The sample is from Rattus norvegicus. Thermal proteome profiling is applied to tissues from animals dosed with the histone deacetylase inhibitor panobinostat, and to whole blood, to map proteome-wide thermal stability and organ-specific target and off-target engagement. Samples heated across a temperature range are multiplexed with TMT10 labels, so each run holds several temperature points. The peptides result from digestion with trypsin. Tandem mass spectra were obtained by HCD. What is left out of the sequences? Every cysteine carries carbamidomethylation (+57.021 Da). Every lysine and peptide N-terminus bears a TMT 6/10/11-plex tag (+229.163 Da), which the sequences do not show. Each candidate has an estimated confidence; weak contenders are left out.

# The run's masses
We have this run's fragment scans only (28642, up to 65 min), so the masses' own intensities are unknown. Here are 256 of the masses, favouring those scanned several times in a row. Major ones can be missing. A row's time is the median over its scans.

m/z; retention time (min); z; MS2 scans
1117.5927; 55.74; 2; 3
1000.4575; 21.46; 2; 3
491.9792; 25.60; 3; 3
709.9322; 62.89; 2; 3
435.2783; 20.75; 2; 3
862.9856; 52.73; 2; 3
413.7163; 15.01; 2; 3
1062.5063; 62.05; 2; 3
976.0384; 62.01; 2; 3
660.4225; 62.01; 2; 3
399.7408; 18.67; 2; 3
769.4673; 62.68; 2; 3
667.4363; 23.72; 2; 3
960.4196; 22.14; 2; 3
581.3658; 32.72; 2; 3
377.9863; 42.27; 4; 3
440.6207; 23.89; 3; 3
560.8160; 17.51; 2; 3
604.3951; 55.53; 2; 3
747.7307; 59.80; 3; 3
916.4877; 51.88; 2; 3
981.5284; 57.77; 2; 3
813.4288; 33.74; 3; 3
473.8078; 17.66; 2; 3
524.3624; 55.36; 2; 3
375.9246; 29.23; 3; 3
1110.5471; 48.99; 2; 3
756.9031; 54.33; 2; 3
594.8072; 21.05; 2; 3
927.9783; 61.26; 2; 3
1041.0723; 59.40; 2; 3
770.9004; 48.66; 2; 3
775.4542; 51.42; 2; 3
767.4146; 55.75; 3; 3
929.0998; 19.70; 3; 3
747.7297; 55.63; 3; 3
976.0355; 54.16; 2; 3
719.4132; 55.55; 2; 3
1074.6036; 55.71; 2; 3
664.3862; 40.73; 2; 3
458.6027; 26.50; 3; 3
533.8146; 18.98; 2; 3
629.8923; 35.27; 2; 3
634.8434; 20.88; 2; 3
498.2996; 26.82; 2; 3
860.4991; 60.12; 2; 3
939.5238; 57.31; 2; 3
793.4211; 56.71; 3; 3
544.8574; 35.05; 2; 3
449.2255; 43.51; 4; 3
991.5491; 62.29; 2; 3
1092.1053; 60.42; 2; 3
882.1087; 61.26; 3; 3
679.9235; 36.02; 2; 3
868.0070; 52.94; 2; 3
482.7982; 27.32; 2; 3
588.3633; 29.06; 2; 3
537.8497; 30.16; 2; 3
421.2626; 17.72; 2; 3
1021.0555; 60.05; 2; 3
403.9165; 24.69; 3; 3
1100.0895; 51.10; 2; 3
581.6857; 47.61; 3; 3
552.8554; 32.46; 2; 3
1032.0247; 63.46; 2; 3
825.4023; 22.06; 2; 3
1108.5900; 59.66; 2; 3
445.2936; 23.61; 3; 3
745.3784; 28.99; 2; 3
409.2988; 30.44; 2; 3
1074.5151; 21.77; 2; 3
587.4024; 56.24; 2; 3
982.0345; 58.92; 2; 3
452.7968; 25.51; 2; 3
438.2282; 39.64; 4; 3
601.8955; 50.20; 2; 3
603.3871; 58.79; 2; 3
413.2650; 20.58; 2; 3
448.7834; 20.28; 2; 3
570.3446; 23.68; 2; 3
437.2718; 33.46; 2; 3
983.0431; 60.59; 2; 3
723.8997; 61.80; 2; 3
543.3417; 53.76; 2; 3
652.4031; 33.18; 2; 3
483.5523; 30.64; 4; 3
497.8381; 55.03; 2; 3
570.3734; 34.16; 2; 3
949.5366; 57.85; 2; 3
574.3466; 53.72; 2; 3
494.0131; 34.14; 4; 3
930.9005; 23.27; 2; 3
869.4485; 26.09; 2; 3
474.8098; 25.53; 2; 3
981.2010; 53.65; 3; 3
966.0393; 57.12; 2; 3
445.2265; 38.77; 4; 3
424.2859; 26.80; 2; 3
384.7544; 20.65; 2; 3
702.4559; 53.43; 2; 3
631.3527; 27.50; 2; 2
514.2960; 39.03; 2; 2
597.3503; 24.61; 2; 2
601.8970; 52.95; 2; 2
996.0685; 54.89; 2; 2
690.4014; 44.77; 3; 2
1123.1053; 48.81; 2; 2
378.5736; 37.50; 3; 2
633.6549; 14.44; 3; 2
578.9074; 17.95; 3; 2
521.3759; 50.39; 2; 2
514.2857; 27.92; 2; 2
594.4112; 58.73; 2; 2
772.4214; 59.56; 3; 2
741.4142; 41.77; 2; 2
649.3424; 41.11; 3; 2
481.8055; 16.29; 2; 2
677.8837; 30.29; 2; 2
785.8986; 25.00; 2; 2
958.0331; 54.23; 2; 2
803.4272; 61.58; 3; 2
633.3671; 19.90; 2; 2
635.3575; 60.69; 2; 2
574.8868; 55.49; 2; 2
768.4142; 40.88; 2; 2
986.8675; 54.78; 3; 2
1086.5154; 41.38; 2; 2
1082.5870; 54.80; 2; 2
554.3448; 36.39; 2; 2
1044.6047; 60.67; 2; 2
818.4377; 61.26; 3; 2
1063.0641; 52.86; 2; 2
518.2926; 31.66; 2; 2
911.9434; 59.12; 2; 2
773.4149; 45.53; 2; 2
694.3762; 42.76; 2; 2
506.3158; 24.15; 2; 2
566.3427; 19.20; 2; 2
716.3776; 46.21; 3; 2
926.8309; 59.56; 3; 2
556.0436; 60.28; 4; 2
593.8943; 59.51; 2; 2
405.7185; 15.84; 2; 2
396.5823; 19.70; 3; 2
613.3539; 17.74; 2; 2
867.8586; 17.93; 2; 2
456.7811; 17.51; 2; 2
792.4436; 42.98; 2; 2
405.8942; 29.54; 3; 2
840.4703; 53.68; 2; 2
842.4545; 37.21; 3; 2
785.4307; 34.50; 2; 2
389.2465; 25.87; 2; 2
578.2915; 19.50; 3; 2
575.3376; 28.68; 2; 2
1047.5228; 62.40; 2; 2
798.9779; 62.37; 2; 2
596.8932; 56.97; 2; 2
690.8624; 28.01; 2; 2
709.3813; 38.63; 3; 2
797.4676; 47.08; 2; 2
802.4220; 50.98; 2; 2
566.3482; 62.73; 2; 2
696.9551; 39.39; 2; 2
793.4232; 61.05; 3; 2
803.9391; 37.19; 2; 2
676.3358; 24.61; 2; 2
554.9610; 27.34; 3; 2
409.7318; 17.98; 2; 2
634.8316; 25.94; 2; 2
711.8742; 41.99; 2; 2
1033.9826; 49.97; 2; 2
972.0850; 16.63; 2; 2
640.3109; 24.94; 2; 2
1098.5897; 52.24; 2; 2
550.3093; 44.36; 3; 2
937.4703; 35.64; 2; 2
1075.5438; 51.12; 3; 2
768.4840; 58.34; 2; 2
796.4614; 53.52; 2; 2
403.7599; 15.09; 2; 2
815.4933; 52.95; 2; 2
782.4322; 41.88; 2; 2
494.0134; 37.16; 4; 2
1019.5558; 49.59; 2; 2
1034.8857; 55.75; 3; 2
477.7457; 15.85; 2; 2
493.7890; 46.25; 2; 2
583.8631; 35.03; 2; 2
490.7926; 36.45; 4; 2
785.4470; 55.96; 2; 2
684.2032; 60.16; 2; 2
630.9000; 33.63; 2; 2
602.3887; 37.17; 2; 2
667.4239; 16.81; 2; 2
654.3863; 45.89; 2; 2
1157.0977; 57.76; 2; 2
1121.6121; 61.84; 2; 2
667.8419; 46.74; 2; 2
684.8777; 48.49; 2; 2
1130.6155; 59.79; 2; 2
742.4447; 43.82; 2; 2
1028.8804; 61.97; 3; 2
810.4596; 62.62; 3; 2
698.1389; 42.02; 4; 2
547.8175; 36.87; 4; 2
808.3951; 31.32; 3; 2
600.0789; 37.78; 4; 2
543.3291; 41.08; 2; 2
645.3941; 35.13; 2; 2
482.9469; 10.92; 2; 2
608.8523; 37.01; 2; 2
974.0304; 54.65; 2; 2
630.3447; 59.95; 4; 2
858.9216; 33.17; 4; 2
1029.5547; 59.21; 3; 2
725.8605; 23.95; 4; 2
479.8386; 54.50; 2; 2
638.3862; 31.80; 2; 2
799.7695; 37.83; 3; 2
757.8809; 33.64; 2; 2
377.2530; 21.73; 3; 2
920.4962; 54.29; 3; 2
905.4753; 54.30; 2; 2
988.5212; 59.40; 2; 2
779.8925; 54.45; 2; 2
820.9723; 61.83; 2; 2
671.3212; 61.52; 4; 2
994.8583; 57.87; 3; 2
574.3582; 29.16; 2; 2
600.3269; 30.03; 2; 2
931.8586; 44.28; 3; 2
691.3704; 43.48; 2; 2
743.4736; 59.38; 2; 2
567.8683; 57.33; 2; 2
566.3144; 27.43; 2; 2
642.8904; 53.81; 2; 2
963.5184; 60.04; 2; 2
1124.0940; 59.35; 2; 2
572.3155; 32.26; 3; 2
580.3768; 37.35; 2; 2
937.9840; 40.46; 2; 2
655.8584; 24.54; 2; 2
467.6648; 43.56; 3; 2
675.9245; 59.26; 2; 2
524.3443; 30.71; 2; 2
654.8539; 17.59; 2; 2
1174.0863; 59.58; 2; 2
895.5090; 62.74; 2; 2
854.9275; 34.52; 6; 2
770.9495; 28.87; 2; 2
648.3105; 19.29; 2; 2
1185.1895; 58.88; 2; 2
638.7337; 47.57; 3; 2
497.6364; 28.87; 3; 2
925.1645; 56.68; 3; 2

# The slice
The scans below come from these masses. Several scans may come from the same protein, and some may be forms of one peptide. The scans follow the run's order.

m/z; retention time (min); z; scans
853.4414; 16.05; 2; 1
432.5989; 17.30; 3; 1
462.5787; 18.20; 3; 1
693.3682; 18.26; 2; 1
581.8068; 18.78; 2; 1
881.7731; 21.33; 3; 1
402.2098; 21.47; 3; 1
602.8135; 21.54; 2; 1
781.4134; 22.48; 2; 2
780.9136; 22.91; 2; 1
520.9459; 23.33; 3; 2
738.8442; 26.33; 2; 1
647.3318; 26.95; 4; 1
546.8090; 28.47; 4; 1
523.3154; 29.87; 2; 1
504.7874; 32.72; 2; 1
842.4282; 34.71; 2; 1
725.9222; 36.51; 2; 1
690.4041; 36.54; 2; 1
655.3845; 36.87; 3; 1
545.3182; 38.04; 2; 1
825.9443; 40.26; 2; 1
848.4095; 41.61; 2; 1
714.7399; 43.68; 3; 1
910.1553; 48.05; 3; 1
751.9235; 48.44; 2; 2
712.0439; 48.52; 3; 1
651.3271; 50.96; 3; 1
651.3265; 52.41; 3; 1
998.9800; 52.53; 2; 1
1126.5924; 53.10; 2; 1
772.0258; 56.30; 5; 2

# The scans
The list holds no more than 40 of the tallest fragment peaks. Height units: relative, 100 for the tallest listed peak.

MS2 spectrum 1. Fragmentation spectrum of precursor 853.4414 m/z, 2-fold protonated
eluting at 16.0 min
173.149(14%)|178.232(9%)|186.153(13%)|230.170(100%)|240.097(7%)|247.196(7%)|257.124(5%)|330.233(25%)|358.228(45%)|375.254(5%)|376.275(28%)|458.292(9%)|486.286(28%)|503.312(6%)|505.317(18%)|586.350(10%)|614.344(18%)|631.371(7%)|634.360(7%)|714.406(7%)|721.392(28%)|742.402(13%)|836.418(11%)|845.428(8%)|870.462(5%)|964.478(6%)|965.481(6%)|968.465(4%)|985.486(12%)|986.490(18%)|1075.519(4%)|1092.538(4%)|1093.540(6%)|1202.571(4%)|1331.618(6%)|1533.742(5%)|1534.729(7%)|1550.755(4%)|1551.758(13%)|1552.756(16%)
Fragment assignments:
y1 +K: 376.275
y2 +E: 505.317
y3 +E: 634.360
y4 +S: 721.392
y5 +D: 836.418
y6 +Q: 964.478
y7 +Q: 1092.538
b1 +Q: 358.228
b2 +Q: 486.286
b3 +Q: 614.344
b4 +Q: 742.402
b5 +Q: 870.462
b6 +D: 985.486
y9-NH3: 1331.618
b6-NH3: 968.465
a1: 330.233
a2: 458.292
a3: 586.350
a4: 714.406
int. QQ: 257.124
intact tag: 230.170
y6 iso1: 965.481
Putative peptide: QQQQQDSEEK (99%)
Protein: Rab GTPase-binding effector protein 2 (Rabep2, Q62835)

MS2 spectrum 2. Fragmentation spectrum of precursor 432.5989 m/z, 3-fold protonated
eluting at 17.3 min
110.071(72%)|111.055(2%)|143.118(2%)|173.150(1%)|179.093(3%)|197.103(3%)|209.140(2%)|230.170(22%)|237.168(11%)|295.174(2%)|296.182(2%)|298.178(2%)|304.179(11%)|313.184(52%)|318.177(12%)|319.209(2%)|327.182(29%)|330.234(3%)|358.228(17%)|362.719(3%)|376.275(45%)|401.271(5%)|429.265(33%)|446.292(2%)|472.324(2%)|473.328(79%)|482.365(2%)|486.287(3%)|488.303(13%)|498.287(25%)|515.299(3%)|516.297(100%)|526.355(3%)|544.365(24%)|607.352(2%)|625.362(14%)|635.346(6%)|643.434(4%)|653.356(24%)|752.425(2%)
Fragment assignments:
y1 +K: 376.275
y2 +P: 473.328
y2^2: 237.168
y3 +A: 544.365
y4 +V: 643.434
b1 +Q: 358.228
b2 +A: 429.265
b3 +S: 516.297
b4 +H: 653.356
b4^2: 327.182
b5 +V: 752.425
y3-H2O: 526.355
b3-H2O: 498.287
b4-H2O: 635.346
b4-H2O^2: 318.177
a1: 330.234
a2: 401.271
a3: 488.303
a4: 625.362
imm H: 110.071
intact tag: 230.170
Putative peptide: QASHVAPK (99%)
Protein: Ceruloplasmin (Cp, P13635)

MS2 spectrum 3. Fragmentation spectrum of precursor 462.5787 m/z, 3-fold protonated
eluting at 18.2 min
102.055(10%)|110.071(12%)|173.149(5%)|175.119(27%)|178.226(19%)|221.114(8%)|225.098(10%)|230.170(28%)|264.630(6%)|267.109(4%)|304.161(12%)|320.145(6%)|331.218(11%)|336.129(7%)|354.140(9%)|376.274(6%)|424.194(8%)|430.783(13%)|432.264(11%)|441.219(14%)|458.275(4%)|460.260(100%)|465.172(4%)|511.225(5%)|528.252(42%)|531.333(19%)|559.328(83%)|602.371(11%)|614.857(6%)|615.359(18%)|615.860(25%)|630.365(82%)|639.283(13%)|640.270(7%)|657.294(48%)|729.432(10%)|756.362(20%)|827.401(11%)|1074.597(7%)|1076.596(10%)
Fragment assignments:
y1 +R: 175.119
y2 +E: 304.161
y3 +H: 441.219
y3^2: 221.114
y4 +S: 528.252
y4^2: 264.630
y5 +E: 657.294
y6 +V: 756.362
y7 +A: 827.401
b1 +T: 331.218
b2 +E: 460.260
b3 +V: 559.328
b4 +A: 630.365
b5 +V: 729.432
y3-NH3: 424.194
y4-NH3: 511.225
y5-H2O: 639.283
y5-NH3: 640.270
y5-H2O^2: 320.145
a2: 432.264
a3: 531.333
a4: 602.371
int. SH: 225.098
int. HE: 267.109
int. ESH-H2O: 336.129
int. ESH: 354.140
imm E: 102.055
imm H: 110.071
intact tag: 230.170
Putative peptide: TEVAVESHER (99%)
Protein: tRNA-dihydrouridine(47) synthase [NAD(P)(+)]-like (Dus3l, Q3KRC5)

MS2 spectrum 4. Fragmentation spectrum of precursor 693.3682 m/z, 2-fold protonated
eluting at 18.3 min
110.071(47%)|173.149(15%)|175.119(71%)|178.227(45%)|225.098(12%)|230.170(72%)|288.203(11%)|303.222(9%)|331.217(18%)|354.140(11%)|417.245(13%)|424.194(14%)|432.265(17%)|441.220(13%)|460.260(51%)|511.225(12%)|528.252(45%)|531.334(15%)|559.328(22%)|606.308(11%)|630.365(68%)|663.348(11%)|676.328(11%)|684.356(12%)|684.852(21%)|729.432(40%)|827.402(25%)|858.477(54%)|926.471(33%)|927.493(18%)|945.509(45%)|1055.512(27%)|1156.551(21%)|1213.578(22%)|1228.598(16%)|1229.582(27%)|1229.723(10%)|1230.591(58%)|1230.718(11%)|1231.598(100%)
Same neutral mass as scan 3, in a different charge state and at about the same time. Recurring here: that scan's b2, b3, b4, b5, y1, y3, y4 and y7.
Fragment assignments:
y1 +R: 175.119
y3 +HE: 441.220
y4 +S: 528.252
y7 +AVE: 827.402
y8 +V: 926.471
y9 +E: 1055.512
b1 +T: 331.217
b2 +E: 460.260
b3 +V: 559.328
b4 +A: 630.365
b5 +V: 729.432
b6 +E: 858.477
b7 +S: 945.509
b9^2 +HE: 606.308
y3-NH3: 424.194
y4-NH3: 511.225
b7-H2O: 927.493
a1: 303.222
a2: 432.265
a3: 531.334
p-H2O^2: 684.356
p-NH3^2: 684.852
int. SH: 225.098
int. ESH: 354.140
imm H: 110.071
intact tag: 230.170
Putative peptide: TEVAVESHER (99%)
Protein: tRNA-dihydrouridine(47) synthase [NAD(P)(+)]-like (Dus3l, Q3KRC5)

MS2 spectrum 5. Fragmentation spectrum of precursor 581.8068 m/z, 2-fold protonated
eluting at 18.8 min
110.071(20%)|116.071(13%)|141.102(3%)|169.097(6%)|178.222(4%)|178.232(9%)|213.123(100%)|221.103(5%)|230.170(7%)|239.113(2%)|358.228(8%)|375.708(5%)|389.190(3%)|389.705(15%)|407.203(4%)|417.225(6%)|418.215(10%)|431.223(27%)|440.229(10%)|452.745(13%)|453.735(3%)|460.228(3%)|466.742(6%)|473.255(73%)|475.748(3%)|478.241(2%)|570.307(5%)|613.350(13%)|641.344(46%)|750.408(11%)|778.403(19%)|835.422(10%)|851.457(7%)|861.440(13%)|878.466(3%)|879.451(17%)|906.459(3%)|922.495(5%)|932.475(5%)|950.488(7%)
Fragment assignments:
y1 +P: 116.071
y2 +P: 213.123
b1 +Q: 358.228
b2 +D: 473.255
b3 +P: 570.307
b4 +A: 641.344
b5 +H: 778.403
b5^2: 389.705
b6 +T: 879.451
b6^2: 440.229
b7 +A: 950.488
b7^2: 475.748
b6-H2O: 861.440
b6-H2O^2: 431.223
b7-H2O: 932.475
b7-H2O^2: 466.742
a4: 613.350
a5: 750.408
a6: 851.457
a7: 922.495
int. PA-CO: 141.102
int. PA: 169.097
int. HT-H2O: 221.103
int. HT: 239.113
int. PAHT: 407.203
int. PAHTA: 478.241
imm H: 110.071
intact tag: 230.170
Putative peptide: QDPAHTAPP (99%)
Protein: Protein phosphatase 1 regulatory subunit 14A (Ppp1r14a, Q99MC0)

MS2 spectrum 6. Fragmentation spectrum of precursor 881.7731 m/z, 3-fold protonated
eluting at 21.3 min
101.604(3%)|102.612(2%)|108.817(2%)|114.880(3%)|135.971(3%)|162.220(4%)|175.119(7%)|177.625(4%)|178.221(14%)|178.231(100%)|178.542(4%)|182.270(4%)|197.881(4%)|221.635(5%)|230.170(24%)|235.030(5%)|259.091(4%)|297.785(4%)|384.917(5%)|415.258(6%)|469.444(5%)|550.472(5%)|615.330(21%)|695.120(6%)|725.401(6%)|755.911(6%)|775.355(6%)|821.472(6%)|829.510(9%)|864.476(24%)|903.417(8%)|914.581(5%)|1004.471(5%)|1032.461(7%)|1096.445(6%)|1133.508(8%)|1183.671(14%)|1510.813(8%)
Fragment assignments:
y1 +R: 175.119
y5: 829.510
y5^2: 415.258
y9: 1183.671
y12 +PTE: 1510.813
y12^2: 755.911
b4: 615.330
b5 +C: 775.355
b6 +Q: 903.417
b7 +E: 1032.461
b8 +T: 1133.508
a7: 1004.471
intact tag: 230.170
Putative peptide: QEGACQETPTEGPAEPEAKR (90%)
Protein: tRNA-dihydrouridine(47) synthase [NAD(P)(+)]-like (Dus3l, Q3KRC5)

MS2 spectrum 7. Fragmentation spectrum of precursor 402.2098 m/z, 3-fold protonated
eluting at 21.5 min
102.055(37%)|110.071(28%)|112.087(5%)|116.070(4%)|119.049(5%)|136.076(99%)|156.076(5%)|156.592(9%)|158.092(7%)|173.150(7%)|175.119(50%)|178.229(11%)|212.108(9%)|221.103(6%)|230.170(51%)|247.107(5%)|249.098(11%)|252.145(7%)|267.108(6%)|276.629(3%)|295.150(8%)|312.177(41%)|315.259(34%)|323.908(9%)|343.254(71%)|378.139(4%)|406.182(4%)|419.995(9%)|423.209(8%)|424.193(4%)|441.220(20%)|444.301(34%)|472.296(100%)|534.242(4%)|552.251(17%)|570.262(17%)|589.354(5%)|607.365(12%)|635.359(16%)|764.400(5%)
Fragment assignments:
y1 +R: 175.119
y2 +H: 312.177
y2^2: 156.592
y3 +E: 441.220
y4 +E: 570.262
b1 +L: 343.254
b2 +E: 472.296
b3 +Y: 635.359
b4 +E: 764.400
y1-NH3: 158.092
y2-NH3: 295.150
y3-H2O: 423.209
y3-NH3: 424.193
y3-H2O^2: 212.108
y4-H2O: 552.251
y4-H2O^2: 276.629
a1: 315.259
a2: 444.301
a3: 607.365
int. EH-H2O: 249.098
int. EH: 267.108
imm E: 102.055
imm H: 110.071
imm R-NH3: 112.087
imm Y: 136.076
intact tag: 230.170
Putative peptide: LEYEEHR (99%)
Protein: G kinase-anchoring protein 1 (Gkap1, Q5XIG5)

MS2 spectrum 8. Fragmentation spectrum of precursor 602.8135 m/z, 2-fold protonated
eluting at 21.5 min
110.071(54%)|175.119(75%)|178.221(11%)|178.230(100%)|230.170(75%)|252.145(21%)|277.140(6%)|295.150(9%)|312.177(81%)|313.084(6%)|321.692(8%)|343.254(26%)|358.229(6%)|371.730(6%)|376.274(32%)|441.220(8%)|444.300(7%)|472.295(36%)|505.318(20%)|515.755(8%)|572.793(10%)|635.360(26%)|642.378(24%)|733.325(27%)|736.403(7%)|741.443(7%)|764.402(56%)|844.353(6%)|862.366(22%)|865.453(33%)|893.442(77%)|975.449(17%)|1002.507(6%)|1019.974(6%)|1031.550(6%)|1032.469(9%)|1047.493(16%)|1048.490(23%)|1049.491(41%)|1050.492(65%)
The same neutral mass as scan 7, at another charge and at about the same time. Recurring here: scan 7's b1, b2, b3, b4, y1, y2 and y3.
Fragment assignments:
y1 +R: 175.119
y2 +H: 312.177
y3 +E: 441.220
y5 +YE: 733.325
y6 +E: 862.366
b1 +L: 343.254
b2 +E: 472.295
b3 +Y: 635.360
b4 +E: 764.402
b5 +E: 893.442
b6^2 +H: 515.755
y2-NH3: 295.150
y6-H2O: 844.353
a2: 444.300
a4: 736.403
a5: 865.453
imm H: 110.071
intact tag: 230.170
Putative peptide: LEYEEHR (99%)
Protein: G kinase-anchoring protein 1 (Gkap1, Q5XIG5)

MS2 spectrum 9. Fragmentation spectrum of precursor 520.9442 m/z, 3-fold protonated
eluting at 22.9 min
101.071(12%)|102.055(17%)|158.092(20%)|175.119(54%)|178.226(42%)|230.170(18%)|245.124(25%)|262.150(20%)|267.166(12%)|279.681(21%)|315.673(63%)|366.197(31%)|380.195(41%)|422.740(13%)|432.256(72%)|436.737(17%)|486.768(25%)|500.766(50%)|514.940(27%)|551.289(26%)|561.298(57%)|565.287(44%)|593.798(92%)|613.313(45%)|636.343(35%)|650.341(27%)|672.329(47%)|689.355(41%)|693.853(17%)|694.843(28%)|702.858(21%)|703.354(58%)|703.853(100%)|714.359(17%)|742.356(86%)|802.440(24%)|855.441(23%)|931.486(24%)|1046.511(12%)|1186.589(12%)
Fragment assignments:
y1 +R: 175.119
y2 +S: 262.150
y4 +GL: 432.256
y5 +E: 561.298
y6 +Q: 689.355
y7 +L: 802.440
y8 +E: 931.486
y9 +D: 1046.511
b3^2 +ERD: 315.673
b4^2 +E: 380.195
b5^2 +L: 436.737
b6^2 +Q: 500.766
b7^2 +E: 565.287
b8 +G: 1186.589
b8^2: 593.798
b9^2 +L: 650.341
b10^2 +S: 693.853
y1-NH3: 158.092
y2-NH3: 245.124
y6-NH3: 672.329
b3-NH3: 613.313
b4-NH3: 742.356
b5-NH3: 855.441
p-H2O^3: 514.940
imm Q: 101.071
imm E: 102.055
intact tag: 230.170
Putative peptide: ERDELQEGLSR (99%)
Protein: Rab GTPase-binding effector protein 2 (Rabep2, Q62835)

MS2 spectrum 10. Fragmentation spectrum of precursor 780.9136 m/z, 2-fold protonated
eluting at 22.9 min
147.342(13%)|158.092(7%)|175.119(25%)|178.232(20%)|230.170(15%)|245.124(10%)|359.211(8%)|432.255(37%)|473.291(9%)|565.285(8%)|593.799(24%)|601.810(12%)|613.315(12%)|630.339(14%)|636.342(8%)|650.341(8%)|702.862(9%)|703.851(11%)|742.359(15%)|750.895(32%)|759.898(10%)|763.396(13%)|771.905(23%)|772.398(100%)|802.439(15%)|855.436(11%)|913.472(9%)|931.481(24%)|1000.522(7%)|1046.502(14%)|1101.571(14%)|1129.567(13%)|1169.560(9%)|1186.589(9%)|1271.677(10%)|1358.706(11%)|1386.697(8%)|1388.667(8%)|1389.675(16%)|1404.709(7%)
The same neutral mass as scan 9, at another charge and at about the same time. The peaks in common include scan 9's b8, b8^2, b9^2, y1, y4, y7, y8 and y9.
Fragment assignments:
y1 +R: 175.119
y4 +GLS: 432.255
y7 +LQE: 802.439
y8 +E: 931.481
y9 +D: 1046.502
y10^2 +R: 601.810
b1 +E: 359.211
b3 +RD: 630.339
b6 +ELQ: 1000.522
b7 +E: 1129.567
b7^2: 565.285
b8 +G: 1186.589
b8^2: 593.799
b9^2 +L: 650.341
b10 +S: 1386.697
y1-NH3: 158.092
y2-NH3: 245.124
y8-H2O: 913.472
b3-NH3: 613.315
b4-NH3: 742.359
b5-NH3: 855.436
b8-NH3: 1169.560
a7: 1101.571
a10: 1358.706
p-H2O^2: 771.905
p-NH3^2: 772.398
intact tag: 230.170
Putative peptide: ERDELQEGLSR (99%)
Protein: Rab GTPase-binding effector protein 2 (Rabep2, Q62835)

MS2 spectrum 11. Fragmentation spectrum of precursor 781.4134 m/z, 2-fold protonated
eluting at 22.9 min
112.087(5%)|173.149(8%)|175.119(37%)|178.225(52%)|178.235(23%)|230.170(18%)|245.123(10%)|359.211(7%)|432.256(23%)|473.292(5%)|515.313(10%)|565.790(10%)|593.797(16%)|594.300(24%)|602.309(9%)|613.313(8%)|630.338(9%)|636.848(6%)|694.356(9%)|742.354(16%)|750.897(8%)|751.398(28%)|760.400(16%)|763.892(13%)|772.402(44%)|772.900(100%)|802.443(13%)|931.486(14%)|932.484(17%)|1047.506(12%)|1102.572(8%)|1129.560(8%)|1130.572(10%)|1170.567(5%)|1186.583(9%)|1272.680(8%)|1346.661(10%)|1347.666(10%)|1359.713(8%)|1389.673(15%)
Fragment assignments:
y1 +R: 175.119
y4 +GLS: 432.256
y7 +LQE: 802.443
y8 +E: 931.486
b1 +E: 359.211
b2 +R: 515.313
b3 +D: 630.338
b7: 1129.560
b8 +G: 1186.583
b8^2: 593.797
y2-NH3: 245.123
b3-NH3: 613.313
b4-NH3: 742.354
p-NH3^2: 772.402
imm R-NH3: 112.087
intact tag: 230.170
b8^2 iso1: 594.300
p-NH3^2 iso1: 772.900
y8 iso1: 932.484
b7 iso1: 1130.572
Putative peptide: ERDELQEGLSR at M+1 (99%)
Protein: Rab GTPase-binding effector protein 2 (Rabep2, Q62835)

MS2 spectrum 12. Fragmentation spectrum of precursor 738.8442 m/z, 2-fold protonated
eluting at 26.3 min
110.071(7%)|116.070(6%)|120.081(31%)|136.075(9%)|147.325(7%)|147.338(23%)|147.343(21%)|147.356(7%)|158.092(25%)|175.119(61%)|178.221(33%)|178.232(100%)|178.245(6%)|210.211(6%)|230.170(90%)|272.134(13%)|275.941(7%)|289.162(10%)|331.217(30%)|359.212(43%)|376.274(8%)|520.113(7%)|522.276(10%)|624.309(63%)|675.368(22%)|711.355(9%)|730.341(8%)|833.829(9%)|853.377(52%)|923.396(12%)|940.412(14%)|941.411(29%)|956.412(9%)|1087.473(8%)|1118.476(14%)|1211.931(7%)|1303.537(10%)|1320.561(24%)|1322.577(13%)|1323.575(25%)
Fragment assignments:
y1 +R: 175.119
y2 +N: 289.162
y5 +SFT: 624.309
y9: 1118.476
b1 +E: 359.212
b2 +Y: 522.276
b5 +TDD: 853.377
b6 +S: 940.412
b7 +F: 1087.473
y1-NH3: 158.092
y2-NH3: 272.134
a1: 331.217
imm F: 120.081
imm Y: 136.075
intact tag: 230.170
Putative peptide: EYTDDSFTNR (99%)
Protein: Ceruloplasmin (Cp, P13635)

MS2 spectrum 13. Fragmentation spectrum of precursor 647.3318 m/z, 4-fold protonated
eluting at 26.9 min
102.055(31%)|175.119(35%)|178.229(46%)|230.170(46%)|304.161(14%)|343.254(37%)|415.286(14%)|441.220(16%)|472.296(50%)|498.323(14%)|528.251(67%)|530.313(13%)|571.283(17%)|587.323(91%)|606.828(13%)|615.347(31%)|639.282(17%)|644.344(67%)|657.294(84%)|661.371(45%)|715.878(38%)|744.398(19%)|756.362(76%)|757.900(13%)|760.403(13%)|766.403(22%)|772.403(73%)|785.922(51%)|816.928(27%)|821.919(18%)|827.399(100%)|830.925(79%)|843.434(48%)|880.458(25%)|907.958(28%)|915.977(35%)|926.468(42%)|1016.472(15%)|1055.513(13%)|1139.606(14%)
Relative to scan 4, this peptide measures about 1200.58 Da heavier. Recurring here: that scan's y1, y3, y4, y7, y8 and y9.
Fragment assignments:
y1 +R: 175.119
y2 +E: 304.161
y3 +H: 441.220
y4 +S: 528.251
y5 +E: 657.294
y6 +V: 756.362
y7 +A: 827.399
y8 +V: 926.468
y9 +E: 1055.513
y12^2 +GKT: 785.922
y13^2 +N[Deamidated]: 843.434
y14^2 +E: 907.958
b1 +L: 343.254
b2 +E: 472.296
b3 +D: 587.323
b4 +G: 644.344
b5 +Q: 772.403
b7 +EN[Deamidated]: 1016.472
b9^2 +GK: 715.878
b10^2 +T: 766.403
b11^2 +E: 830.925
b12^2 +V: 880.458
b13^2 +A: 915.977
y5-H2O: 639.282
b11-H2O^2: 821.919
int. GK: 415.286
int. N[Deamidated]GK: 530.313
imm E: 102.055
intact tag: 230.170
Putative peptide: LEDGQEN[Deamidated]GKTEVAVESHER (99%)
Protein: tRNA-dihydrouridine(47) synthase [NAD(P)(+)]-like (Dus3l, Q3KRC5)

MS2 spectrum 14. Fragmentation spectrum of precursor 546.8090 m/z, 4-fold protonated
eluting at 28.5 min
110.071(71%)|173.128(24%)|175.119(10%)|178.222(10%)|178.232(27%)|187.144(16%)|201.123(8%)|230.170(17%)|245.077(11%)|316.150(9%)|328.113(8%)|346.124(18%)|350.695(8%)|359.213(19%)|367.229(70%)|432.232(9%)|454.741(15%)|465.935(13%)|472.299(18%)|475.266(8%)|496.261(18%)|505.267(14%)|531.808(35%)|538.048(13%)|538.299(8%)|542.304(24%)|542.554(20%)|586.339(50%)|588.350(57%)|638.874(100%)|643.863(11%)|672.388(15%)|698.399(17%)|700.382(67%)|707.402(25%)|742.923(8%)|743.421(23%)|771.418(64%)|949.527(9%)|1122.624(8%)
Fragment assignments:
y1 +R: 175.119
y4^2 +NSK: 367.229
y6 +TD: 949.527
y6^2: 475.266
y7^2 +L: 531.808
y8^2 +I: 588.350
y9^2 +T: 638.874
y10^2 +H: 707.402
y11^2 +A: 742.923
b1 +E: 359.213
b2 +I: 472.299
b3 +N: 586.339
b4 +N: 700.382
b5 +A: 771.418
b6^2 +H: 454.741
b7^2 +T: 505.267
y10-H2O^2: 698.399
b7-H2O^2: 496.261
a4: 672.388
a5: 743.421
p-H2O^4: 542.304
p-NH3^4: 542.554
imm H: 110.071
intact tag: 230.170
Putative peptide: EINNAHTILTDNSKR (99%)
Protein: DnaJ homolog subfamily C member 5B (Dnajc5b, D3ZD82)

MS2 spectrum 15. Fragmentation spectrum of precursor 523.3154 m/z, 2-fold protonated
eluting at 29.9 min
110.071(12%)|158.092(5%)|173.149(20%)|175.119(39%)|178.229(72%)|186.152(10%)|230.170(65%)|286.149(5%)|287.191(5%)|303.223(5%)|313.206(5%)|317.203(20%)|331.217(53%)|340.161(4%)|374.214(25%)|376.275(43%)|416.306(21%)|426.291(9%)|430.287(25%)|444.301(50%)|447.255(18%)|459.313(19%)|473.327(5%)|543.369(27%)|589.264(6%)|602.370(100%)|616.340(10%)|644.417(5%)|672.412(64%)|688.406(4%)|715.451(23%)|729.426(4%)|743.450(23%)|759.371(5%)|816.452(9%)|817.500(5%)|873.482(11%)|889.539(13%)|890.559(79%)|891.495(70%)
Fragment assignments:
y1 +R: 175.119
y3 +AQ: 374.214
y5 +LE: 616.340
y6 +L: 729.426
b1 +S: 317.203
b2 +L: 430.287
b3 +L: 543.369
b4 +E: 672.412
b5 +A: 743.450
y1-NH3: 158.092
y2-NH3: 286.149
a4: 644.417
a5: 715.451
intact tag: 230.170
Putative peptide: SLLEAQR (99%)
Protein: TBC1 domain family member 23 (Tbc1d23, D4AAH9)

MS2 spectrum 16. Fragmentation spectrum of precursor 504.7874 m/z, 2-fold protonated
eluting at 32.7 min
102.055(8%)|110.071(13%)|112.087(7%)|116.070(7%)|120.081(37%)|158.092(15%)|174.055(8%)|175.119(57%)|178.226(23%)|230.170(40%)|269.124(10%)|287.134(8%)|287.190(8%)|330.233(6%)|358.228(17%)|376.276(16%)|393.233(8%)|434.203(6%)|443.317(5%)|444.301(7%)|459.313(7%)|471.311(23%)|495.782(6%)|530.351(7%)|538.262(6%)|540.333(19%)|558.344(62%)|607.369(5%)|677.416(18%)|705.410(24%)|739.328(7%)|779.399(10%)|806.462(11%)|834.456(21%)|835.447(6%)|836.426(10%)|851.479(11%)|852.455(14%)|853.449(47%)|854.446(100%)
Fragment assignments:
y1 +R: 175.119
y4 +SFE: 538.262
b1 +G: 287.190
b2 +A: 358.228
b3 +L: 471.311
b4 +S: 558.344
b5 +F: 705.410
b6 +E: 834.456
y1-NH3: 158.092
y2-NH3: 287.134
y3-NH3: 434.203
b4-H2O: 540.333
a2: 330.233
a3: 443.317
a4: 530.351
a5: 677.416
a6: 806.462
p-H2O^2: 495.782
imm E: 102.055
imm R-NH3: 112.087
imm F: 120.081
intact tag: 230.170
Putative peptide: GALSFER (99%)
Protein: WD and tetratricopeptide repeats protein 1 (Wdtc1, A6ISW4)

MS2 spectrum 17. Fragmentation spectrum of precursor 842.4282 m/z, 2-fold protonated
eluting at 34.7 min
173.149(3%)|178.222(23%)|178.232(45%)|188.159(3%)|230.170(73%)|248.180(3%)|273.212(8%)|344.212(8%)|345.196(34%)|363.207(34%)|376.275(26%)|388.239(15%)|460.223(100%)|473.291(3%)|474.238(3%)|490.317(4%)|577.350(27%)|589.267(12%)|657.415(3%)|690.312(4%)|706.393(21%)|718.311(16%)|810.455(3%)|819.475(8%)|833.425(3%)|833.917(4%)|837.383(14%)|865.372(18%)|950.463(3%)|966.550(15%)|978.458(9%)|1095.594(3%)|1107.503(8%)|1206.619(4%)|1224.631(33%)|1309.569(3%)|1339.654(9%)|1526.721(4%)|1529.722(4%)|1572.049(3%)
Fragment assignments:
y1 +K: 376.275
y2 +N: 490.317
y3 +S: 577.350
y4 +E: 706.393
y5 +I: 819.475
y6 +F: 966.550
y7 +E: 1095.594
y8 +E: 1224.631
y9 +N[Deamidated]: 1339.654
b1 +D: 345.196
b2 +N[Deamidated]: 460.223
b3 +E: 589.267
b4 +E: 718.311
b5 +F: 865.372
b6 +I: 978.458
b7 +E: 1107.503
y2-NH3: 473.291
y8-H2O: 1206.619
a4: 690.312
a5: 837.383
a6: 950.463
p-H2O^2: 833.425
p-NH3^2: 833.917
intact tag: 230.170
Putative peptide: DN[Deamidated]EEFIESNK (99%)
Protein: Ceruloplasmin (Cp, P13635)

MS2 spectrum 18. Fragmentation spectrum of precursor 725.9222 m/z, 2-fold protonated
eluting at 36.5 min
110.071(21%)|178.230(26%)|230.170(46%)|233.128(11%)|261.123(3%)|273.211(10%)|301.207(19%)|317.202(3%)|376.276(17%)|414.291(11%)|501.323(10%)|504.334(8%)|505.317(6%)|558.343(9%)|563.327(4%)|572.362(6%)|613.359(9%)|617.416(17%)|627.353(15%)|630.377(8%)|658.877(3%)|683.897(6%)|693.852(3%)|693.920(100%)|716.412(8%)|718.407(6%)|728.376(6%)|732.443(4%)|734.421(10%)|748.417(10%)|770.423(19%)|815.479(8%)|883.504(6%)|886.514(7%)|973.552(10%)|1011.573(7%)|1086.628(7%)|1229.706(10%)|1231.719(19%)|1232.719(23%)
Fragment assignments:
y1 +K: 376.276
y2 +Q: 504.334
y3 +L: 617.416
y4 +D: 732.443
b1 +A: 301.207
b2 +L: 414.291
b3 +S: 501.323
b4 +A: 572.362
y5-CH4SO: 815.479
y6-CH4SO: 886.514
y7-CH4SO: 973.552
y8-CH4SO: 1086.628
b6-CH4SO: 770.423
b7-CH4SO: 883.504
b8-CH4SO: 1011.573
a1: 273.211
p-CH4SO^2: 693.920
intact tag: 230.170
Putative peptide: ALSAM[Oxidation]DLQK (99%)
Protein: Charged multivesicular body protein 1A (Chmp1a, A0A8I6GLB8)

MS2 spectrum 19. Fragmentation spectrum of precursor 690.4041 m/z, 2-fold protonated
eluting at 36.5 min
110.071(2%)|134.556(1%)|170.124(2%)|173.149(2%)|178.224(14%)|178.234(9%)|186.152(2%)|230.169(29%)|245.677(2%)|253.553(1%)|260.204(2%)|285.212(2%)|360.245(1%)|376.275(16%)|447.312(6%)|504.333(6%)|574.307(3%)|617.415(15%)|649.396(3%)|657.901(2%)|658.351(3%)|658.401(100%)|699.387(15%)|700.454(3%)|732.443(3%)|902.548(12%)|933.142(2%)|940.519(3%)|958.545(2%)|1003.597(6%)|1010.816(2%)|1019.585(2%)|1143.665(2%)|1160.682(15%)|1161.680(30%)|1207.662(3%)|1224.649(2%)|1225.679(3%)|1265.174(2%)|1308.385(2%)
Fragment assignments:
y1 +K: 376.275
y2 +Q: 504.333
y3 +L: 617.415
y4 +D: 732.443
y6 +GL: 902.548
y7 +T: 1003.597
b5-CH4SO: 699.387
p-CH4SO^2: 658.401
intact tag: 230.169
Putative peptide: M[Oxidation]TGLDLQK (99%)
Protein: Mitochondrial ribosomal protein S22 (Mrps22, Q0D2L2)

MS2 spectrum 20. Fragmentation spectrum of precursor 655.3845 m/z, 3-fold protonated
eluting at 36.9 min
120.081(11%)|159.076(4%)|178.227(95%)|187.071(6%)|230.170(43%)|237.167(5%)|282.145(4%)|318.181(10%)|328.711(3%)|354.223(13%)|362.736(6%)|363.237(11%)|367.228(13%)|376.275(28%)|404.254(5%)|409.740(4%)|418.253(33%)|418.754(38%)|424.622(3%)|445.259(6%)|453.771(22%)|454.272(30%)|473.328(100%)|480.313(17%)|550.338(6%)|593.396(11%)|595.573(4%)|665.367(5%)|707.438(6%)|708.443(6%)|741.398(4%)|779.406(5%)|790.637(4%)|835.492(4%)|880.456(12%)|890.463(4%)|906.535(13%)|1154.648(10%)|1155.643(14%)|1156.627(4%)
Fragment assignments: nothing assigned
Putative peptide: no confident match

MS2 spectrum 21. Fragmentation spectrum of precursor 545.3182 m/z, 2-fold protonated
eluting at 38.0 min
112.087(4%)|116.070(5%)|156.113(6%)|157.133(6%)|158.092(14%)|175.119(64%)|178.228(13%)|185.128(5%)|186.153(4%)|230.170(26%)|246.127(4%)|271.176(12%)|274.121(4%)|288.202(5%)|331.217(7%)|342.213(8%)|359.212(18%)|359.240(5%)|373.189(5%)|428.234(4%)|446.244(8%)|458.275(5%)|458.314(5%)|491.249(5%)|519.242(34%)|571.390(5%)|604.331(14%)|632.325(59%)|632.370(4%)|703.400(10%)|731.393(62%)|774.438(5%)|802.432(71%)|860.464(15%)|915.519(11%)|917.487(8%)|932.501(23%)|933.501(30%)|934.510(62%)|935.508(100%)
Fragment assignments:
y1 +R: 175.119
y2 +L: 288.202
y3 +A: 359.240
y5 +LV: 571.390
b1 +E: 359.212
b2 +C: 519.242
b3 +L: 632.325
b4 +V: 731.393
b5 +A: 802.432
b6 +L: 915.519
y1-NH3: 158.092
y2-NH3: 271.176
y3-NH3: 342.213
a1: 331.217
a2: 491.249
a3: 604.331
a4: 703.400
a5: 774.438
int. AL-CO: 157.133
int. AL: 185.128
int. CL-CO: 246.127
int. CL: 274.121
int. CLV: 373.189
imm R-NH3: 112.087
intact tag: 230.170
Putative peptide: ECLVALR (99%)
Protein: Glutathione S-transferase omega-2 (Gsto2, Q6AXV9)

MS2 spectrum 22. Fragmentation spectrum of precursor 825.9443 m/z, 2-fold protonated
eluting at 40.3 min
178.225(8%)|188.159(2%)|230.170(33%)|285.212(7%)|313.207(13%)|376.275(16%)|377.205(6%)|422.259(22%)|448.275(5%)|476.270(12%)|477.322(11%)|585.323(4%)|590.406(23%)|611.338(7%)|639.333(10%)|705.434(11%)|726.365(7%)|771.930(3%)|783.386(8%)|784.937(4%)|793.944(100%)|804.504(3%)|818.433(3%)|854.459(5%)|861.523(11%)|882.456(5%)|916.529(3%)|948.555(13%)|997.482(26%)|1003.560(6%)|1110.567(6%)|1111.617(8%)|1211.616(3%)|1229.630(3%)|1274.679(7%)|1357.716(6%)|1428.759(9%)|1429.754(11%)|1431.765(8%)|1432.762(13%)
Fragment assignments:
y1 +K: 376.275
y2 +T: 477.322
y3 +L: 590.406
y4 +D: 705.434
y5 +V: 804.504
y6 +G: 861.523
y7 +S: 948.555
y8 +Y: 1111.617
y9 +Y: 1274.679
b1 +M[Oxidation]: 377.205
y6-H2O^2: 422.259
b2-CH4SO: 476.270
b3-CH4SO: 639.333
b4-CH4SO: 726.365
b5-CH4SO: 783.386
b6-CH4SO: 882.456
b7-CH4SO: 997.482
b8-CH4SO: 1110.567
b9-CH4SO: 1211.616
p-CH4SO^2: 793.944
intact tag: 230.170
Putative peptide: M[Oxidation]YYSGVDLTK (99%)
Protein: Ceruloplasmin (Cp, P13635)

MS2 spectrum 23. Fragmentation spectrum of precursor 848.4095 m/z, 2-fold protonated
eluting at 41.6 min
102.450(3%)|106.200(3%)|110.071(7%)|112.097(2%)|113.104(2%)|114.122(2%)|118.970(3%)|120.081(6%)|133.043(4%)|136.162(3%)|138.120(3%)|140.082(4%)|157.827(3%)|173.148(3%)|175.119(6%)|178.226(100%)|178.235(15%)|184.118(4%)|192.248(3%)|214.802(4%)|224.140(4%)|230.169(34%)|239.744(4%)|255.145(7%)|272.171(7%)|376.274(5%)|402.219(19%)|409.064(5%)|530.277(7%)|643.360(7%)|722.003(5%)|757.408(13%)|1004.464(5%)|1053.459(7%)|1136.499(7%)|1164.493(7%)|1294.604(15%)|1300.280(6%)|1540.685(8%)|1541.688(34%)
Fragment assignments:
y1 +R: 175.119
y2 +P: 272.171
y8: 1053.459
y10 +QL: 1294.604
b2 +GD: 402.219
b3 +Q: 530.277
b4 +L: 643.360
b5 +N: 757.408
b7 +SC: 1004.464
b8 +C: 1164.493
y2-NH3: 255.145
a8: 1136.499
imm F: 120.081
imm C(cam): 133.043
intact tag: 230.169
Putative peptide: GDQLNSCCFLPR (99%)
Protein: RCG34411, isoform CRA_a (Snx11, A6HIG1)

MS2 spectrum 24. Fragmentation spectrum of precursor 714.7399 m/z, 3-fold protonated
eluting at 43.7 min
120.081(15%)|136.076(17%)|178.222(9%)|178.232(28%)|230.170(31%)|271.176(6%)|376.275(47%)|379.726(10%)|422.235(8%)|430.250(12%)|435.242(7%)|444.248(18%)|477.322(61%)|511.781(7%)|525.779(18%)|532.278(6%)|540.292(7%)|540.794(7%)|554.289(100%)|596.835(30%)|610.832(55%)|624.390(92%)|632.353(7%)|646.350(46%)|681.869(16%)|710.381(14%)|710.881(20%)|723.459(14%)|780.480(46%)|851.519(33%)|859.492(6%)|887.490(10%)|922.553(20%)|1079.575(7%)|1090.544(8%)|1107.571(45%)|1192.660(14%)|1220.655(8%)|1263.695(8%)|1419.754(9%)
Fragment assignments:
y1 +K: 376.275
y2 +T: 477.322
y3 +F: 624.390
y4 +V: 723.459
y5 +G: 780.480
y6 +A: 851.519
y7 +A: 922.553
b6: 887.490
b6^2: 444.248
b7^2 +Y: 525.779
b8 +G: 1107.571
b8^2: 554.289
b9 +L: 1220.655
b9^2: 610.832
b10^2 +A: 646.350
b11^2 +A: 681.869
b12 +G: 1419.754
b12^2: 710.381
b6-H2O^2: 435.242
b8-NH3: 1090.544
a6: 859.492
a8: 1079.575
a9: 1192.660
imm F: 120.081
imm Y: 136.076
intact tag: 230.170
b12^2 iso1: 710.881
Putative peptide: RANNTTYGLAAGVFTK (99%)
Protein: Aldehyde dehydrogenase 1A1 (Aldh1a1, P51647)

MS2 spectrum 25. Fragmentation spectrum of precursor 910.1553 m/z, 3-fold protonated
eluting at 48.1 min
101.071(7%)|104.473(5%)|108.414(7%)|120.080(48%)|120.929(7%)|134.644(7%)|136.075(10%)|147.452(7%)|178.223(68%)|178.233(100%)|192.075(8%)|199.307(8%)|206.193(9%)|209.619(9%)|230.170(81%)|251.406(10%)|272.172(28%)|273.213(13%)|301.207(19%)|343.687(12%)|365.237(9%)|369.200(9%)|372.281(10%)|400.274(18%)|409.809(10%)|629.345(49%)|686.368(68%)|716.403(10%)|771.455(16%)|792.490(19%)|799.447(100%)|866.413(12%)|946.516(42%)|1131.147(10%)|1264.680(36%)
Fragment assignments:
y2 +PR: 272.172
y4 +YK: 792.490
y8: 1264.680
b1 +A: 301.207
b2 +V: 400.274
b4 +ND: 629.345
b5 +G: 686.368
b6 +L: 799.447
b7 +F: 946.516
a1: 273.213
a2: 372.281
a6: 771.455
imm Q: 101.071
imm F: 120.080
imm Y: 136.075
intact tag: 230.170
Putative peptide: AVNDGLFNQYISQQEYKPR (99%)
Protein: Muskelin (Mkln1, Q99PV3)

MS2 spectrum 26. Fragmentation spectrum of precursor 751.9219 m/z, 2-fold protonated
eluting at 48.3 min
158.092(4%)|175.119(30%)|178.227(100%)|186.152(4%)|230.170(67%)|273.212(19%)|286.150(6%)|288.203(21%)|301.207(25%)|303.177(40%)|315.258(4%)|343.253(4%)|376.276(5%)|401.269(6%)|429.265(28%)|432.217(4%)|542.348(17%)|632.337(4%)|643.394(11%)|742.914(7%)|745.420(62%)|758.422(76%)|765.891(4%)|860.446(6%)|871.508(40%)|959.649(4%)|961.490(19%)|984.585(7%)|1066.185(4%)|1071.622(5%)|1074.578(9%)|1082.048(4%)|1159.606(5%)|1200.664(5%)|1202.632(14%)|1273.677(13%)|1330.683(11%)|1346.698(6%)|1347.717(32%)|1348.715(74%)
Fragment assignments:
y1 +R: 175.119
y2 +Q: 303.177
y3 +E: 432.217
y5 +LS: 632.337
y6 +L: 745.420
y7 +D: 860.446
y8 +T: 961.490
y9 +L: 1074.578
y10 +Q: 1202.632
b1 +A: 301.207
b2 +Q: 429.265
b3 +L: 542.348
b4 +T: 643.394
b5 +D: 758.422
b6 +L: 871.508
b7 +L: 984.585
b8 +S: 1071.622
b9 +E: 1200.664
y1-NH3: 158.092
y2-NH3: 286.150
a1: 273.212
a2: 401.269
p-H2O^2: 742.914
intact tag: 230.170
Putative peptide: AQLTDLLSEQR (99%)
Protein: Rab GTPase-binding effector protein 2 (Rabep2, Q62835)

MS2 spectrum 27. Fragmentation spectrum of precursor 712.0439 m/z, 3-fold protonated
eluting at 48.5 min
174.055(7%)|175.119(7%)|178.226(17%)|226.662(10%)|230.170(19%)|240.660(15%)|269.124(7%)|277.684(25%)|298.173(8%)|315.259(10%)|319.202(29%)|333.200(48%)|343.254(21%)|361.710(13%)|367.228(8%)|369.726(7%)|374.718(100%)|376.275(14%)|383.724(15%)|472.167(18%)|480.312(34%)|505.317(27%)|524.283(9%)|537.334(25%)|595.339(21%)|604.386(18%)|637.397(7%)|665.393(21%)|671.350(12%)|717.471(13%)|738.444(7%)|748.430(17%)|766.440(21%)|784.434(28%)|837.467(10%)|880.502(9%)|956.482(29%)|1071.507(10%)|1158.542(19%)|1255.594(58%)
Fragment assignments:
y1 +R: 175.119
y4 +TFT: 524.283
y5 +F: 671.350
y6 +I: 784.434
y8 +GD: 956.482
y9 +D: 1071.507
y10 +S: 1158.542
y11 +P: 1255.594
b1 +I: 343.254
b2 +H: 480.312
b2^2: 240.660
b3 +G: 537.334
b4 +Q: 665.393
b4^2: 333.200
b5 +T: 766.440
b5^2: 383.724
b5-H2O: 748.430
b5-H2O^2: 374.718
a1: 315.259
a4: 637.397
a5: 738.444
int. IPS: 298.173
int. PSDGD: 472.167
intact tag: 230.170
Putative peptide: IHGQTIPSDGDIFTFTR (99%)
Protein: Aldehyde dehydrogenase 1A1 (Aldh1a1, P51647)

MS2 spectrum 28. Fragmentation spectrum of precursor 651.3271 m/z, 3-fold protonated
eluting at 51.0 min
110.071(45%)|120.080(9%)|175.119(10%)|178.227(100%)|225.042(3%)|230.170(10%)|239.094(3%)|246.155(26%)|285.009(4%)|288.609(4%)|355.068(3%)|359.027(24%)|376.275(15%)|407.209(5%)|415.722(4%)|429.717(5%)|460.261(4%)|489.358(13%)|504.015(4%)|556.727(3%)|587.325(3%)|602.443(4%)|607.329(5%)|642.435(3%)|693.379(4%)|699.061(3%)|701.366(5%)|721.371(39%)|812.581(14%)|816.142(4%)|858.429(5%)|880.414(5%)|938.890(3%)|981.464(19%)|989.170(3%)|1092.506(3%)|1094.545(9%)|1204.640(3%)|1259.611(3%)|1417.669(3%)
Fragment assignments:
y1 +R: 175.119
y2 +A: 246.155
y7: 880.414
y8 +T: 981.464
y9 +L: 1094.545
b2 +ET: 460.261
b3 +F: 607.329
b4 +N: 721.371
b5 +H: 858.429
b5^2: 429.717
a4: 693.379
imm H: 110.071
imm F: 120.080
intact tag: 230.170
Putative peptide: ETFNHLTSW[Trp->Kynurenin]LEDAR (85%)
Protein: a variant or close relative of Ras-related protein Rab-2A (Rab2a, P05712)

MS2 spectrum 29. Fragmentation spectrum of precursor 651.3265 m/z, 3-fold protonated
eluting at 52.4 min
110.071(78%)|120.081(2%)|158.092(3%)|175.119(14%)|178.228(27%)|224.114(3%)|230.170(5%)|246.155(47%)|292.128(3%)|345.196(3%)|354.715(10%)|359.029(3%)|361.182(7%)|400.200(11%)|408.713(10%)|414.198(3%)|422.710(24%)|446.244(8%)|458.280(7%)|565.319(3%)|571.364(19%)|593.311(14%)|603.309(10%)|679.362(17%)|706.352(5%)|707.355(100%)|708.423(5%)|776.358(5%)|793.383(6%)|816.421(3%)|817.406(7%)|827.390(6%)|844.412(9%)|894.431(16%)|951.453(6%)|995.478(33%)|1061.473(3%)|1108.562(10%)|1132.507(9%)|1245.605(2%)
Fragment assignments:
y1 +R: 175.119
y2 +A: 246.155
y3 +D: 361.182
y5 +LE: 603.309
y6 +W[Trp->Kynurenin]: 793.383
y7 +T: 894.431
y8 +T: 995.478
y9 +L: 1108.562
b1 +D: 345.196
b2 +T: 446.244
b3 +F: 593.311
b4 +N: 707.355
b5 +H: 844.412
b5^2: 422.710
y1-NH3: 158.092
y6-NH3: 776.358
b5-NH3: 827.390
b5-NH3^2: 414.198
a3: 565.319
a4: 679.362
a5: 816.421
int. TW[Trp->Kynurenin]: 292.128
imm H: 110.071
imm F: 120.081
intact tag: 230.170
Putative peptide: DTFNHLTTW[Trp->Kynurenin]LEDAR (90%)
Protein: Ras-related protein Rab-2A (Rab2a, P05712)

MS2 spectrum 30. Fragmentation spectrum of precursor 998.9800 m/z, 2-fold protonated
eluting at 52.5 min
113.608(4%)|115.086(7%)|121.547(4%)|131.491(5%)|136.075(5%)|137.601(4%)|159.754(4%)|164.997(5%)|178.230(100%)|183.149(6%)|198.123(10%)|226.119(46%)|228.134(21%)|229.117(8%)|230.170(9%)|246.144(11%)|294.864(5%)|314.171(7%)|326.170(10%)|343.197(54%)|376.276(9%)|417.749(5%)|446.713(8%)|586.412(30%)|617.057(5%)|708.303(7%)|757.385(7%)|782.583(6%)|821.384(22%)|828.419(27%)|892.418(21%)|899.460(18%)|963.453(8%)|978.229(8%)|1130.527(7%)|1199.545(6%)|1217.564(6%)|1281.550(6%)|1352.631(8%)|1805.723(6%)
Fragment assignments:
y2 +QV: 246.144
y3 +P: 343.197
b4: 708.303
b5 +L: 821.384
b6 +A: 892.418
b7 +A: 963.453
b10 +CAS: 1281.550
y2-H2O: 228.134
y2-NH3: 229.117
y3-NH3: 326.170
b5-CH4SO: 757.385
b6-CH4SO: 828.419
b7-CH4SO: 899.460
b9-CH4SO: 1130.527
b10-CH4SO: 1217.564
imm Y: 136.075
intact tag: 230.170
Putative peptide: NM[Oxidation]CGLAACASYPIPQV (90%)
Protein: Pro-cathepsin H (Ctsh, P00786)

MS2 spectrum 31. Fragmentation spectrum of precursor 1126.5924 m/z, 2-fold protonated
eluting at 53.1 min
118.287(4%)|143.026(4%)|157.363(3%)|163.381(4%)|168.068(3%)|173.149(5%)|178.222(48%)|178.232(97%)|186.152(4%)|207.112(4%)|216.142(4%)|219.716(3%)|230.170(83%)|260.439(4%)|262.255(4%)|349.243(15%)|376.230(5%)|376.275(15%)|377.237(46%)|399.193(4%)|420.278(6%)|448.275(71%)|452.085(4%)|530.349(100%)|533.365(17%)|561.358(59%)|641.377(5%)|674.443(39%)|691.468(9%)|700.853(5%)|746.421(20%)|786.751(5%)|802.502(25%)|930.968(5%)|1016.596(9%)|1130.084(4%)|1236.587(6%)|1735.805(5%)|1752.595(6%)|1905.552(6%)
Fragment assignments:
y1 +K: 376.275
y3 +PG: 530.349
y5 +SE: 746.421
y11: 1236.587
b1 +F: 377.237
b2 +A: 448.275
b3 +L: 561.358
b4 +L: 674.443
b5 +Q: 802.502
b7 +VD: 1016.596
y4-H2O: 641.377
a1: 349.243
a2: 420.278
a3: 533.365
intact tag: 230.170
Putative peptide: FALLQVDSGSGSDSEPGK (99%)
Protein: G kinase-anchoring protein 1 (Gkap1, Q5XIG5)

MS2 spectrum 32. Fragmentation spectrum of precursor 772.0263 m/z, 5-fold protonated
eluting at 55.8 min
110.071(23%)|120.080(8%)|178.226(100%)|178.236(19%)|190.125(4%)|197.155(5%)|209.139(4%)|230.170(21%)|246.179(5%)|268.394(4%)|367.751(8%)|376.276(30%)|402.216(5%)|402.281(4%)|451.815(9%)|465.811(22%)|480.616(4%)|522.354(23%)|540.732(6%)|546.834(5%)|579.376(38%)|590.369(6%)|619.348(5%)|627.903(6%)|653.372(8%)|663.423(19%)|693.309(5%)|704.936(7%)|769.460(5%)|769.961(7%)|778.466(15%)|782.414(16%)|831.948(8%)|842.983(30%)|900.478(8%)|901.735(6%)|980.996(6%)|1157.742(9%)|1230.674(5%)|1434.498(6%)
Fragment assignments:
y1 +K: 376.276
y3 +VD: 590.369
y8^2: 653.372
y10^2 +EE: 782.414
y11^2 +V: 831.948
y12^2 +H: 900.478
b2^2 +KF: 367.751
b4^2 +PV: 465.811
b5^2 +L: 522.354
b6 +N: 1157.742
b6^2: 579.376
b7^2 +P: 627.903
b8^2 +A: 663.423
b10^2 +TE: 778.466
b11^2 +E: 842.983
b9-H2O^2: 704.936
b10-H2O^2: 769.460
imm H: 110.071
imm F: 120.080
intact tag: 230.170
b10-H2O^2 iso1: 769.961
Putative peptide: KFPVLNPATEEVICHVEEGDKADVDK (50%) or KFPVINPATEEVICHVEEGDKADVDK (50%)
The I/L forms fit the peaks equally well.
Protein: Aldehyde dehydrogenase 1A1 (Aldh1a1, P51647) (or a close relative)

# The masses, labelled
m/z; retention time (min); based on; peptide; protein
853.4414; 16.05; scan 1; QQQQQDSEEK; Rabep2
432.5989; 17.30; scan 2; QASHVAPK; Cp
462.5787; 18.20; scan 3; TEVAVESHER; Dus3l
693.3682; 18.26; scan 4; TEVAVESHER; Dus3l
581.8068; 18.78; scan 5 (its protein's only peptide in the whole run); QDPAHTAPP; Ppp1r14a (rests on one peptide)
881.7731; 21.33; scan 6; QEGACQETPTEGPAEPEAKR; Dus3l
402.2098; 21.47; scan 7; LEYEEHR; Gkap1
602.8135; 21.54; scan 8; LEYEEHR; Gkap1
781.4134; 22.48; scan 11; ERDELQEGLSR at M+1; Rabep2
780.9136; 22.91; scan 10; ERDELQEGLSR; Rabep2
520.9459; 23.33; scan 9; ERDELQEGLSR; Rabep2
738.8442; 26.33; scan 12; EYTDDSFTNR; Cp
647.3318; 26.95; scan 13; LEDGQEN[Deamidated]GKTEVAVESHER; Dus3l
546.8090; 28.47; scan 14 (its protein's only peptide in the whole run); EINNAHTILTDNSKR; Dnajc5b (rests on one peptide)
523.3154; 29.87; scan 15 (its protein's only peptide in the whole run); SLLEAQR; Tbc1d23 (rests on one peptide)
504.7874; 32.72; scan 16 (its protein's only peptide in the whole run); GALSFER; Wdtc1 (rests on one peptide)
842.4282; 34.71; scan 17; DN[Deamidated]EEFIESNK; Cp
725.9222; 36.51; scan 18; ALSAM[Oxidation]DLQK; Chmp1a
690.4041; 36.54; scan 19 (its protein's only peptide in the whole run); M[Oxidation]TGLDLQK; Mrps22 (rests on one peptide)
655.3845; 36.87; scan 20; unassigned; -
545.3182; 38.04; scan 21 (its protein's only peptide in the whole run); ECLVALR; Gsto2 (rests on one peptide)
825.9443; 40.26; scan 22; M[Oxidation]YYSGVDLTK; Cp
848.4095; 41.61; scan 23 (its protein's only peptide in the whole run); GDQLNSCCFLPR; Snx11 (rests on one peptide)
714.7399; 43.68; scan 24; RANNTTYGLAAGVFTK; Aldh1a1
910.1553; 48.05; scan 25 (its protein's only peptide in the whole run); AVNDGLFNQYISQQEYKPR; Mkln1 (rests on one peptide)
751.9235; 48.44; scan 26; AQLTDLLSEQR; Rabep2
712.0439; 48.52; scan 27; IHGQTIPSDGDIFTFTR; Aldh1a1
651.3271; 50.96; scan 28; ETFNHLTSW[Trp->Kynurenin]LEDAR; a variant or close relative of Rab2a
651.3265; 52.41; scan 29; DTFNHLTTW[Trp->Kynurenin]LEDAR; Rab2a
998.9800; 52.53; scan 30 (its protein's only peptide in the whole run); NM[Oxidation]CGLAACASYPIPQV; Ctsh (rests on one peptide)
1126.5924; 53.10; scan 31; FALLQVDSGSGSDSEPGK; Gkap1
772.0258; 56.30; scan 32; KFPVLNPATEEVICHVEEGDKADVDK (I or L uncertain); Aldh1a1 (or a close relative)

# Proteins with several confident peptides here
- Scans 1, 9, 10, 11 and 26: 3 peptides of Rab GTPase-binding effector protein 2 (Rabep2, Q62835). These scans cover residues 96-105, 297-307 and 483-493 of its 554 residues.
- Scans 2, 12, 17 and 22: 4 peptides of Ceruloplasmin (Cp, P13635). These scans cover residues 426-435, 499-506, 532-541 and 942-951 of its 1059 residues.
- Scans 3, 4, 6 and 13: 3 peptides of tRNA-dihydrouridine(47) synthase [NAD(P)(+)]-like (Dus3l, Q3KRC5). These scans cover residues 49-68 and 71-89 of its 640 residues.
- Scans 7, 8 and 31: 2 peptides of G kinase-anchoring protein 1 (Gkap1, Q5XIG5). These scans cover residues 16-33 and 139-145 of its 366 residues.
- Scans 24, 27 and 32: 3 peptides of Aldehyde dehydrogenase 1A1 (Aldh1a1, P51647). These scans cover residues 37-62, 140-156 and 420-435 of its 501 residues. 1 of the peptides could also come from a close relative.
- Scans 28 and 29: 2 peptides of Ras-related protein Rab-2A (Rab2a, P05712) or of its close relatives.